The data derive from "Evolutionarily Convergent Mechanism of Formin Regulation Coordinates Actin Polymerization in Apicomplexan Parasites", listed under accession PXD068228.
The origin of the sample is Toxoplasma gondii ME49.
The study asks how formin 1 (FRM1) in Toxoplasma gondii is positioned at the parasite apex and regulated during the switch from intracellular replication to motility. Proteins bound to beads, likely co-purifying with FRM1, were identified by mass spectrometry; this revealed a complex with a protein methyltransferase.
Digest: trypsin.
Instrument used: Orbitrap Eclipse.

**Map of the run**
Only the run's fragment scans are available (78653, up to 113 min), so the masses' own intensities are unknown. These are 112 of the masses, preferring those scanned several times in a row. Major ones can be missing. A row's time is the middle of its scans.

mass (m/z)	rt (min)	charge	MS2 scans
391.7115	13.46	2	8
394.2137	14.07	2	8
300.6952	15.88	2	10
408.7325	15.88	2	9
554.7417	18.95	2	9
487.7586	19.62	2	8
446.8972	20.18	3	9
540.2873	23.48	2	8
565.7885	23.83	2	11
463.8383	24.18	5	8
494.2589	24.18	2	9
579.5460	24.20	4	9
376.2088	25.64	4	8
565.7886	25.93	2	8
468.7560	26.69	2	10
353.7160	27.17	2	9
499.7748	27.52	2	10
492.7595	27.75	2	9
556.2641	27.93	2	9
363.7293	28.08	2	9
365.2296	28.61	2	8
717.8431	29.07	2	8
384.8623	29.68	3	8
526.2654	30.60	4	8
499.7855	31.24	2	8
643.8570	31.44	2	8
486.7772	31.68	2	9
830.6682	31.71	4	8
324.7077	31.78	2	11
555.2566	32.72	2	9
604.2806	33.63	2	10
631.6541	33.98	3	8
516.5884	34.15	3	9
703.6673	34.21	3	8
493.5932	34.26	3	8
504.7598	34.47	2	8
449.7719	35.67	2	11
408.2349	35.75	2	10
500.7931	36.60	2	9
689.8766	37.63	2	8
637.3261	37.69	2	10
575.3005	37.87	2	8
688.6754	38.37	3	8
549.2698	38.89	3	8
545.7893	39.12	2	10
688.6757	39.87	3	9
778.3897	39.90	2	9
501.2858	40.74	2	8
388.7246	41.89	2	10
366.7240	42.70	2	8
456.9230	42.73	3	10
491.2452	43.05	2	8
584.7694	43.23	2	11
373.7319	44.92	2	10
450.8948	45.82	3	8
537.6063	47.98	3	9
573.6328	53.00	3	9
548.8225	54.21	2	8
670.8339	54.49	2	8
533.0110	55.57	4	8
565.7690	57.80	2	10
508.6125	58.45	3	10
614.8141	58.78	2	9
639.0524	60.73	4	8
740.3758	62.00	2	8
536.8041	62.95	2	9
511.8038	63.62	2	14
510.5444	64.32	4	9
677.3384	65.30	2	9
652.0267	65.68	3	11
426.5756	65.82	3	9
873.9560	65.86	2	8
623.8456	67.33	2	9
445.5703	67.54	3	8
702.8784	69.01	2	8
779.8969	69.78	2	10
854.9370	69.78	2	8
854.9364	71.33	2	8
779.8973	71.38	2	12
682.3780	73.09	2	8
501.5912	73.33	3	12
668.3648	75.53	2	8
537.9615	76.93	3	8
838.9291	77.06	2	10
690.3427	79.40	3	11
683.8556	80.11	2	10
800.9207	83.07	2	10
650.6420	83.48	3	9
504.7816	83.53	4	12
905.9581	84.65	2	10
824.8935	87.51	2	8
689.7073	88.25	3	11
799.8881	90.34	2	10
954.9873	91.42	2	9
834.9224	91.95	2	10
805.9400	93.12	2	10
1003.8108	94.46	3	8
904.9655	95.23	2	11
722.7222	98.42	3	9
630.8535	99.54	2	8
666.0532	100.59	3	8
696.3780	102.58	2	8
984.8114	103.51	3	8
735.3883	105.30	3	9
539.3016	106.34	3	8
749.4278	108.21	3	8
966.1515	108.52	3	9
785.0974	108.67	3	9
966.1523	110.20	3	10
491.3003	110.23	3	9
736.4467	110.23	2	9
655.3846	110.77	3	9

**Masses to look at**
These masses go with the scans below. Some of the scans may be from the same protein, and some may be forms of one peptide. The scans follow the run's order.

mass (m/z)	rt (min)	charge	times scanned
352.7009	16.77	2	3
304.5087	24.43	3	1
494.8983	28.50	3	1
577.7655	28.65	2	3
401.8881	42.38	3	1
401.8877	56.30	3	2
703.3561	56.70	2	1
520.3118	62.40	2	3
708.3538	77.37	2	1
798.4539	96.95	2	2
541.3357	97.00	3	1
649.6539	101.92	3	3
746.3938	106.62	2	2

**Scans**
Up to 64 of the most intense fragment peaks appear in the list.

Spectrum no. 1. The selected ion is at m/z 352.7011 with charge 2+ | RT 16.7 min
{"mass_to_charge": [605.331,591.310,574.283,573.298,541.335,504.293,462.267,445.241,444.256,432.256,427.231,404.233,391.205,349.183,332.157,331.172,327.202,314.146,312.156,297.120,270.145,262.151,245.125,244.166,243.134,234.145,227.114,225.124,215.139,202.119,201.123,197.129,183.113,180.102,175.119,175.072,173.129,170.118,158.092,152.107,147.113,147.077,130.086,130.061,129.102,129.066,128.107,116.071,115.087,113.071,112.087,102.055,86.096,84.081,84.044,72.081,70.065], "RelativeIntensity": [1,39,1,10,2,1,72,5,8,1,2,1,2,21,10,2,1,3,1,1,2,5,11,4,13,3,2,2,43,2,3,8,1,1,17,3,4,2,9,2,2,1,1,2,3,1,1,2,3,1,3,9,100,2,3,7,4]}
Annotation: 147.113 (y1), 591.310 (y6), 215.139 (b2), 129.102 (y1-H2O), 130.086 (y1-NH3), 573.298 (y6-H2O), 574.283 (y6-NH3), 197.129 (b2-H2O), 84.081 (immonium K-NH3), 86.096 (immonium L/I)
Possible sequences:
#1 LTATGNK - 0.80
#2 anything else - 0.20
Source protein: SPRY domain-containing protein (TGME49_262850, S8GCZ1), if the peptide is right

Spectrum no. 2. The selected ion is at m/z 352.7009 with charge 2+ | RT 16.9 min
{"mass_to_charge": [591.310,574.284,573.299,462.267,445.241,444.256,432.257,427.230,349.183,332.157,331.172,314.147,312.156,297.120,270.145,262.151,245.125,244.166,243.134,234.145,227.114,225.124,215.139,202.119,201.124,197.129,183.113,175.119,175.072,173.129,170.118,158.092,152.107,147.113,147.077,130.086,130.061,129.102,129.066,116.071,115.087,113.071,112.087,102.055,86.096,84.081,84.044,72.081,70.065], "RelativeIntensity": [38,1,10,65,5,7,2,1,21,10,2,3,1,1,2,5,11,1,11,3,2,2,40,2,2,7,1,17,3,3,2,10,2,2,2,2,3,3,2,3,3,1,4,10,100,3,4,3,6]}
Annotation: 147.113 (y1), 591.310 (y6), 215.139 (b2), 129.102 (y1-H2O), 130.086 (y1-NH3), 573.299 (y6-H2O), 574.284 (y6-NH3), 197.129 (b2-H2O), 84.081 (immonium K-NH3), 86.096 (immonium L/I)
Possible sequences:
#1 LTATGNK - 0.75
#2 anything else - 0.25
Source protein: SPRY domain-containing protein (TGME49_262850, S8GCZ1), if the peptide is right

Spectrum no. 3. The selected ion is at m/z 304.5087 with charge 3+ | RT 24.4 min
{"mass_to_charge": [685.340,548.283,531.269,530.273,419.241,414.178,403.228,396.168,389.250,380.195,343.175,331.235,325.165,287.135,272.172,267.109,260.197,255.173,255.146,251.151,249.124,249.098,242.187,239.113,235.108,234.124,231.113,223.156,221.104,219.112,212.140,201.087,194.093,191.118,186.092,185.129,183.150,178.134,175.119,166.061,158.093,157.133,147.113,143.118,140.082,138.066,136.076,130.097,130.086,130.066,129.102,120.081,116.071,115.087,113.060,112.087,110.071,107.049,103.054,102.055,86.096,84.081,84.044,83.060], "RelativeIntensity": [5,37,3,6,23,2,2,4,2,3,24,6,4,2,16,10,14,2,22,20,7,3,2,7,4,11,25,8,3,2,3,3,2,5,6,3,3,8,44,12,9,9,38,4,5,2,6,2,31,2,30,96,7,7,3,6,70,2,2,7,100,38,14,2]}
Annotation: 175.119 (y1), 272.172 (y2), 419.241 (y3), 548.283 (y4), 685.340 (y5), 343.175 (y5++), 158.093 (y1-NH3), 255.146 (y2-NH3), 530.273 (y4-H2O), 223.156 (int(LH-CO)), 239.113 (int(HE-CO)), 249.098 (int(HE-H2O)), 251.151 (int(LH)), 267.109 (int(HE)), 380.195 (int(LHE)), 396.168 (int(HEF-H2O)), 414.178 (int(HEF)), 84.044 (immonium E-H2O), 86.096 (immonium L/I), 102.055 (immonium E), 110.071 (immonium H), 112.087 (immonium R-NH3), 120.081 (immonium F)
Possible sequences:
#1 ILHEFPR - 0.95
Source protein: Small ribosomal subunit protein mS29 (TGME49_310118, S8GCU6)

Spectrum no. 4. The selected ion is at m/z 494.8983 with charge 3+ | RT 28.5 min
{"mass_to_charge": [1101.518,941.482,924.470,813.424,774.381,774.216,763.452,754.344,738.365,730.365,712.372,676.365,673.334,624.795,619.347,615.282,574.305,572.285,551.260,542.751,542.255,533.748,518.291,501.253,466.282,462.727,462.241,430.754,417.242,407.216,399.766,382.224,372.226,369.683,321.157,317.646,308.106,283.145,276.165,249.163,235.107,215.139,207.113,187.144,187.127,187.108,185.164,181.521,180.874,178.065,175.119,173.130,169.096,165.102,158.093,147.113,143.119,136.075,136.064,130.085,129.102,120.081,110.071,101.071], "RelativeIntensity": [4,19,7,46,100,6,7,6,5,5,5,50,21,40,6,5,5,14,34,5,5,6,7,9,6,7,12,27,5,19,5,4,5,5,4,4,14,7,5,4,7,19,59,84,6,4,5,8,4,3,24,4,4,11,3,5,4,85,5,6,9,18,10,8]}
Annotation: 175.119 (y1), 417.242 (y3), 518.291 (y4), 619.347 (y5), 676.365 (y6), 813.424 (y7), 407.216 (y7++), 941.482 (y8), 1101.518 (y9), 551.260 (y9++), 624.795 (y10++), 235.107 (b2), 158.093 (y1-NH3), 924.470 (y8-NH3), 462.241 (y8-H2O++), 462.727 (y8-NH3++), 542.255 (y9-H2O++), 542.751 (y9-NH3++), 207.113 (a2), 187.144 (int(TL-CO)), 215.139 (int(TL)), 308.106 (int(FC(cam))), 101.071 (immonium Q), 110.071 (immonium H), 120.081 (immonium F), 136.075 (immonium Y)
Possible sequences:
#1 AYFC(cam)QHGTTLER - 0.99
Source protein: Histidine--tRNA ligase, cytoplasmic (TGME49_280600, A0A125YMK6)

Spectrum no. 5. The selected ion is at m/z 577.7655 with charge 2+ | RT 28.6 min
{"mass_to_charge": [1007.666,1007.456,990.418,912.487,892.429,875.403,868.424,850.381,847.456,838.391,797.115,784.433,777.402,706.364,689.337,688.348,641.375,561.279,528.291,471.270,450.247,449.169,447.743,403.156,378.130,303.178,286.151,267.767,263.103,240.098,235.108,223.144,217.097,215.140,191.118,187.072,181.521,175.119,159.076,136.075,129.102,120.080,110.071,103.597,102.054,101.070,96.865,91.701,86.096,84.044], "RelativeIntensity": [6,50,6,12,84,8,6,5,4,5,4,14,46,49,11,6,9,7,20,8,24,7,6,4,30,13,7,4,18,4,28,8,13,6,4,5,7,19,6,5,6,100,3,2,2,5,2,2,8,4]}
Annotation: 175.119 (y1), 303.178 (y2), 450.247 (y3), 706.364 (y5), 777.402 (y6), 892.429 (y7), 1007.456 (y8), 263.103 (b2), 378.130 (b3), 449.169 (b4), 286.151 (y2-NH3), 561.279 (y4-NH3), 689.337 (y5-NH3), 875.403 (y7-NH3), 235.108 (a2), 159.076 (int(DA-CO)), 187.072 (int(DA)), 84.044 (immonium Q-NH3), 101.070 (immonium Q), 120.080 (immonium F)
Possible sequences:
#1 FDDAQQFQR - 0.99
Source protein: Small ribosomal subunit protein mS29 (TGME49_310118, S8GCU6)

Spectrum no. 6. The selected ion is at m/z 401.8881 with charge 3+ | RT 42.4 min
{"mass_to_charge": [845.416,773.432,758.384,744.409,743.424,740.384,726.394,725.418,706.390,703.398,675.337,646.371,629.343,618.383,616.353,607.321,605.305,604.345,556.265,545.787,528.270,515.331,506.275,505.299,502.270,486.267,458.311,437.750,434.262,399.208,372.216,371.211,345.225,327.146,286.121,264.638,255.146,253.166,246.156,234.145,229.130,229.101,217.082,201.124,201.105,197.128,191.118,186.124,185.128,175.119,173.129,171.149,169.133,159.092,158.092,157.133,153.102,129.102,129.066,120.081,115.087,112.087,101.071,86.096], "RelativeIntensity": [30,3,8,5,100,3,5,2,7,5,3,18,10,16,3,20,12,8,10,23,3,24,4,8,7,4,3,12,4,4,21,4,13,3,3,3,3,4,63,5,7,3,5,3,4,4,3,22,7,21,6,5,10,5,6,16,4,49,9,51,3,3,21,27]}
Annotation: 175.119 (y1), 246.156 (y2), 605.305 (y5), 437.750 (y7++), 502.270 (y8++), 545.787 (y9++), 201.124 (b2), 158.092 (y1-NH3), 229.130 (y2-NH3), 173.129 (a2), 486.267 (int(SELR)), 86.096 (immonium L/I), 112.087 (immonium R-NH3), 120.081 (immonium F)
Possible sequences:
#1 LSELRPFDAR - 0.99
Source protein: Small ribosomal subunit protein mS29 (TGME49_310118, S8GCU6)
Probably mixed in: GAFGKPMGLVAR/3 at m/z 401.89, with 129.066 (b2), 345.225 (y3), 458.311 (y4), 515.331 (y5), 646.371 (y6), 743.424 (y7)

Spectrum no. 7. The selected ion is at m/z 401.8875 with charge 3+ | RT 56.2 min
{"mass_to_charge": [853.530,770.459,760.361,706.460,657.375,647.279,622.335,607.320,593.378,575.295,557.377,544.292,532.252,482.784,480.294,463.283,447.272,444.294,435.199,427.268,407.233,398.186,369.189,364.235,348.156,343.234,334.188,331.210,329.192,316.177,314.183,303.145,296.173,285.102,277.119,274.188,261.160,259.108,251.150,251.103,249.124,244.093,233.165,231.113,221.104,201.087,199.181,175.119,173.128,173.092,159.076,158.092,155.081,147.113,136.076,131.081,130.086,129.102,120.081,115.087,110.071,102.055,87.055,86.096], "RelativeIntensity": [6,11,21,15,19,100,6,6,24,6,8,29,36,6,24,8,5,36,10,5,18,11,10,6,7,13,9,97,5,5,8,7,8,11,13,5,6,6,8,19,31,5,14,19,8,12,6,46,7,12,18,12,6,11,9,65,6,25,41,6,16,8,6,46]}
Annotation: 175.119 (y1), 274.188 (y2), 331.210 (y3), 444.294 (y4), 557.377 (y5), 463.283 (y8++), 435.199 (b3), 532.252 (b4), 647.279 (b5), 760.361 (b6), 158.092 (y1-NH3), 314.183 (y3-NH3), 427.268 (y4-NH3), 251.103 (a2), 369.189 (int(RPD)), 86.096 (immonium L/I), 136.076 (immonium Y)
Possible sequences:
#1 DYRPDLLGVR - 0.99
Source protein: Small ribosomal subunit protein mS29 (TGME49_310118, S8GCU6)

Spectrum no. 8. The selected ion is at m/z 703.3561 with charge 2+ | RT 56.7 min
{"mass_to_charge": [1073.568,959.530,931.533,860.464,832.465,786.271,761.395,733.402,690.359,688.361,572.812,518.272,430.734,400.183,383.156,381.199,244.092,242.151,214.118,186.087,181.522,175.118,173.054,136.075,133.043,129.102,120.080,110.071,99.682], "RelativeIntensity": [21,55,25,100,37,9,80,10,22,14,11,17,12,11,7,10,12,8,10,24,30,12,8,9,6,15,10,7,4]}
Annotation: 518.272 (b4), 690.359 (b6), 761.395 (b7), 381.199 (b7++), 860.464 (b8), 430.734 (b8++), 959.530 (b9), 1073.568 (b10), 572.812 (b11++), 244.092 (y3-H2O), 733.402 (a7), 832.465 (a8), 931.533 (a9), 173.054 (int(DG)), 186.087 (int(NA)), 214.118 (int(VN)), 242.151 (int(AAV)), 400.183 (int(VNAD)), 120.080 (immonium F)
Possible sequences:
#1 RVFDTAAVVNADGA - 0.99
Source protein: Histidine--tRNA ligase, cytoplasmic (TGME49_280600, A0A125YMK6)

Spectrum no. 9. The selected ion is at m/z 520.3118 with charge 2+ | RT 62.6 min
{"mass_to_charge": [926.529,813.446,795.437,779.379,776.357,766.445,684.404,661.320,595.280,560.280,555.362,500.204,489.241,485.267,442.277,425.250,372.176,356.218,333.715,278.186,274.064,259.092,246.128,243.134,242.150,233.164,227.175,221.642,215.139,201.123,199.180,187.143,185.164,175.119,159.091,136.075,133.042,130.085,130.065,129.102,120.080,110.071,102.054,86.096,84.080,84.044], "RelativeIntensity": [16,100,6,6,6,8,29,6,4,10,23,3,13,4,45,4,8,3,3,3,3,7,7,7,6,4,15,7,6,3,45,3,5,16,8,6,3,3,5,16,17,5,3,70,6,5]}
Annotation: 175.119 (y1), 442.277 (y4), 221.642 (y4++), 555.362 (y5), 278.186 (y5++), 684.404 (y6), 813.446 (y7), 926.529 (y8), 227.175 (b2), 356.218 (b3), 425.250 (y4-NH3), 795.437 (y7-H2O), 199.180 (a2), 215.139 (int(LE-CO)), 243.134 (int(LE)), 259.092 (int(EE)), 372.176 (int(LEE)), 84.044 (immonium E-H2O), 86.096 (immonium L/I), 102.054 (immonium E)
Possible sequences:
#1 LLEELPVAR - 0.99
Source protein: Small ribosomal subunit protein mS29 (TGME49_310118, S8GCU6)

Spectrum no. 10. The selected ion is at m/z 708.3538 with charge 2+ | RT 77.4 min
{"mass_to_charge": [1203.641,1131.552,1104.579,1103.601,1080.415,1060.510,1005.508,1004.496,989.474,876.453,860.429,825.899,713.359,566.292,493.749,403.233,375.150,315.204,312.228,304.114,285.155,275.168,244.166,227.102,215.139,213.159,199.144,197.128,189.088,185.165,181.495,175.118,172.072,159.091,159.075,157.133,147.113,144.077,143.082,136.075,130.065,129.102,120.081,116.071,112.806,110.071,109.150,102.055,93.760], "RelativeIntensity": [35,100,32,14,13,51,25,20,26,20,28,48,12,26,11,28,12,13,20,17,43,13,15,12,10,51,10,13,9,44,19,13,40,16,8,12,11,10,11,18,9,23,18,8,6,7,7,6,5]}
Annotation: 147.113 (y1), 275.168 (y3), 403.233 (y5), 566.292 (y6), 713.359 (y7), 860.429 (y8), 989.474 (y9), 1060.510 (y10), 1131.552 (y11), 172.072 (b2), 285.155 (b3), 129.102 (y1-H2O), 144.077 (a2), 143.082 (int(AA)), 102.055 (immonium E), 120.081 (immonium F), 136.075 (immonium Y)
Possible sequences:
#1 NGIAAEFFYGAGAK - 0.99
Source protein: Histidine--tRNA ligase, cytoplasmic (TGME49_280600, A0A125YMK6)

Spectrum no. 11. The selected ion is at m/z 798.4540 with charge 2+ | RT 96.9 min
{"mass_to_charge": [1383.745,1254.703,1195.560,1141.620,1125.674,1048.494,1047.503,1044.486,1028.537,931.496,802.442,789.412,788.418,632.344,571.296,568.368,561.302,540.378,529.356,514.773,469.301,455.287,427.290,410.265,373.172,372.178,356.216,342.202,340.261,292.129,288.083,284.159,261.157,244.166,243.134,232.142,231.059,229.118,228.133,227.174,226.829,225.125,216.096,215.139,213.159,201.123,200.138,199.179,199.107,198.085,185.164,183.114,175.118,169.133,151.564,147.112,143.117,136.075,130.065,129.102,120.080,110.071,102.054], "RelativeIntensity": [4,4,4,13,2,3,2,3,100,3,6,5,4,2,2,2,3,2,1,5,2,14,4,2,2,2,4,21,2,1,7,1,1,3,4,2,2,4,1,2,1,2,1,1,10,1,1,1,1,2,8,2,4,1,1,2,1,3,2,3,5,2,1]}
Annotation: 175.118 (y1), 561.302 (y5), 632.344 (y6), 802.442 (y8), 931.496 (y9), 1028.537 (y10), 514.773 (y10++), 1141.620 (y11), 1254.703 (y12), 1383.745 (y13), 213.159 (b2), 342.202 (b3), 455.287 (b4), 568.368 (b5), 185.164 (a2), 427.290 (a4), 540.378 (a5), 183.114 (int(LS-H2O)), 199.179 (int(LL-CO)), 201.123 (int(LS)), 215.139 (int(EL-CO)), 225.125 (int(EL-H2O)), 227.174 (int(LL)), 229.118 (int(VE)), 243.134 (int(EL)), 356.216 (int(ELL)), 102.054 (immonium E)
Possible sequences:
#1 LVELLPEGLAGELSR - 0.99
Source protein: Small ribosomal subunit protein mS29 (TGME49_310118, S8GCU6)

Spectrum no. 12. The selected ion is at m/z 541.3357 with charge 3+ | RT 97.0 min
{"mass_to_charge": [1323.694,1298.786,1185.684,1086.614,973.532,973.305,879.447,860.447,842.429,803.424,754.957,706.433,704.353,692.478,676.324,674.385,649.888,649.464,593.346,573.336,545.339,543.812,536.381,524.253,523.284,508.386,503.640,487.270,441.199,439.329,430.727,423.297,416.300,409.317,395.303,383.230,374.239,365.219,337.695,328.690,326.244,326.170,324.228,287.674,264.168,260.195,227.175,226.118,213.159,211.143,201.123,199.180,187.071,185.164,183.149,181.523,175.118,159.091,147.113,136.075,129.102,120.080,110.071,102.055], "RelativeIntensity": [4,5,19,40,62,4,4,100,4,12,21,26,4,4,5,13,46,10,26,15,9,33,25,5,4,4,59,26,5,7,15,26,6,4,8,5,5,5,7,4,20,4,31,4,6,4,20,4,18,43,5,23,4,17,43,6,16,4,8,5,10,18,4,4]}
Annotation: 175.118 (y1), 416.300 (y3), 545.339 (y4), 674.385 (y5), 337.695 (y5++), 803.424 (y6), 860.447 (y7), 430.727 (y7++), 973.532 (y8), 487.270 (y8++), 1086.614 (y9), 543.812 (y9++), 1185.684 (y10), 593.346 (y10++), 649.888 (y11++), 706.433 (y12++), 754.957 (y13++), 503.640 (y13+++), 211.143 (b2), 324.228 (b3), 536.381 (b5), 649.464 (b6), 264.168 (y4-H2O++), 328.690 (y5-H2O++), 842.429 (y7-H2O), 183.149 (a2), 508.386 (a5), 185.164 (int(LV-CO)), 187.071 (int(GE)), 199.180 (int(LL-CO)), 213.159 (int(LV)), 227.175 (int(LL)), 326.244 (int(LLV)), 423.297 (int(PLLV)), 439.329 (int(LLVI)), 102.055 (immonium E)
Possible sequences:
#1 IPLLVILGEEELKR - 0.99
Source protein: Histidine--tRNA ligase, cytoplasmic (TGME49_280600, A0A125YMK6)

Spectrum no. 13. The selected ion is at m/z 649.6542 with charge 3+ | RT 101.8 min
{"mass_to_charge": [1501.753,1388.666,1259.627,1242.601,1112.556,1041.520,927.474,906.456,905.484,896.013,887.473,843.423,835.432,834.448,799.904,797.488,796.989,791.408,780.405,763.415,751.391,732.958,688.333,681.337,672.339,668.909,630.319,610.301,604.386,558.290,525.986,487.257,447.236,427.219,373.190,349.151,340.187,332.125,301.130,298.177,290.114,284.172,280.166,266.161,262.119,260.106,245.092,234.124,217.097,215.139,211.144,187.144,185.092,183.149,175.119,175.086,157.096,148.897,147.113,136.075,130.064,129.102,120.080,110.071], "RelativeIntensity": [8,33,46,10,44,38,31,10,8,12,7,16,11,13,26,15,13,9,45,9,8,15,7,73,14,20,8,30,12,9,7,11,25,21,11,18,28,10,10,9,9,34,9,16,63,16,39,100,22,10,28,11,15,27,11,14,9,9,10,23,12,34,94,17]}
Annotation: 147.113 (y1), 284.172 (y2), 447.236 (y3), 610.301 (y4), 681.337 (y5), 780.405 (y6), 927.474 (y7), 1041.520 (y8), 1112.556 (y9), 1259.627 (y10), 630.319 (y10++), 1388.666 (y11), 1501.753 (y12), 799.904 (y13++), 843.423 (y14++), 262.119 (b2), 349.151 (b3), 688.333 (b6), 129.102 (y1-H2O), 266.161 (y2-H2O), 1242.601 (y10-NH3), 245.092 (b2-NH3), 332.125 (b3-NH3), 234.124 (a2), 157.096 (int(SP-CO)), 183.149 (int(PL-CO)), 185.092 (int(SP)), 211.144 (int(PL)), 280.166 (int(SPL-H2O)), 298.177 (int(SPL)), 301.130 (int(YH)), 340.187 (int(PLE)), 427.219 (int(SPLE)), 487.257 (int(PLEF)), 558.290 (int(PLEFA)), 672.339 (int(PLEFAN)), 110.071 (immonium H), 120.080 (immonium F), 136.075 (immonium Y)
Possible sequences:
#1 NFSPLEFANFVAYYHK - 0.99
Source protein: Small ribosomal subunit protein mS29 (TGME49_310118, S8GCU6)

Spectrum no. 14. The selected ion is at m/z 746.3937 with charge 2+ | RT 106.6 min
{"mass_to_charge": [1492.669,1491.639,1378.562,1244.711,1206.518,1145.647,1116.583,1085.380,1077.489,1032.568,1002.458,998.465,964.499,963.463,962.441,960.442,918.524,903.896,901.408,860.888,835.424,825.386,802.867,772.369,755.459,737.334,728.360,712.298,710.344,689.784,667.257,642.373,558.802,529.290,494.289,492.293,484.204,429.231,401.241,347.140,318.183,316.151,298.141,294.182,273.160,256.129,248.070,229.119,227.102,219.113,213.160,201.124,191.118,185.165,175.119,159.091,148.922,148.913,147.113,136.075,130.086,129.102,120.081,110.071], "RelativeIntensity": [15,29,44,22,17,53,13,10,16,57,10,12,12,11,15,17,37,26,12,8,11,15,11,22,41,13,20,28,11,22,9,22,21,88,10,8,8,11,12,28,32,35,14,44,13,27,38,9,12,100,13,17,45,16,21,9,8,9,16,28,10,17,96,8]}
Annotation: 175.119 (y1), 529.290 (y4), 642.373 (y5), 755.459 (y6), 918.524 (y7), 1032.568 (y8), 1145.647 (y9), 1244.711 (y10), 248.070 (b2), 347.140 (b3), 737.334 (b6), 136.075 (immonium Y), 159.091 (immonium W)
Possible sequences:
#1 SC(cam)VLNYLIPWAR - 0.99
Source protein: Small ribosomal subunit protein mS29 (TGME49_310118, S8GCU6)

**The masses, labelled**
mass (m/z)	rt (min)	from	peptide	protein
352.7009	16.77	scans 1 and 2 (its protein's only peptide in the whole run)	LTATGNK (uncertain)	SPRY domain-containing protein (S8GCZ1), if the peptide is right (rests on one peptide)
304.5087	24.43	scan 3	ILHEFPR	Small ribosomal subunit protein mS29 (S8GCU6)
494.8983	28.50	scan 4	AYFC(cam)QHGTTLER	Histidine--tRNA ligase, cytoplasmic (A0A125YMK6)
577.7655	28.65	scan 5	FDDAQQFQR	Small ribosomal subunit protein mS29 (S8GCU6)
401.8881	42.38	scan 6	LSELRPFDAR	Small ribosomal subunit protein mS29 (S8GCU6)
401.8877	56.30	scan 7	DYRPDLLGVR	Small ribosomal subunit protein mS29 (S8GCU6)
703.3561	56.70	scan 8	RVFDTAAVVNADGA	Histidine--tRNA ligase, cytoplasmic (A0A125YMK6)
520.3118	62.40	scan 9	LLEELPVAR	Small ribosomal subunit protein mS29 (S8GCU6)
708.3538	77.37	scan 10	NGIAAEFFYGAGAK	Histidine--tRNA ligase, cytoplasmic (A0A125YMK6)
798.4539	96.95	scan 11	LVELLPEGLAGELSR	Small ribosomal subunit protein mS29 (S8GCU6)
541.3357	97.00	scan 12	IPLLVILGEEELKR	Histidine--tRNA ligase, cytoplasmic (A0A125YMK6)
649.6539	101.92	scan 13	NFSPLEFANFVAYYHK	Small ribosomal subunit protein mS29 (S8GCU6)
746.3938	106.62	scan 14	SC(cam)VLNYLIPWAR	Small ribosomal subunit protein mS29 (S8GCU6)

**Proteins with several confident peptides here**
- Scans 3, 5, 6, 7, 9, 11, 13 and 14: 8 peptides of Small ribosomal subunit protein mS29 (TGME49_310118, S8GCU6). These scans cover residues 71-85, 183-192, 211-222, 272-280, 454-462, 478-487, 496-511 and 514-520 of its 545 residues.
- Scans 4, 8, 10 and 12: 4 peptides of Histidine--tRNA ligase, cytoplasmic (TGME49_280600, A0A125YMK6). These scans cover residues 1142-1155, 1168-1181, 1224-1235 and 1239-1252 of its 1252 residues.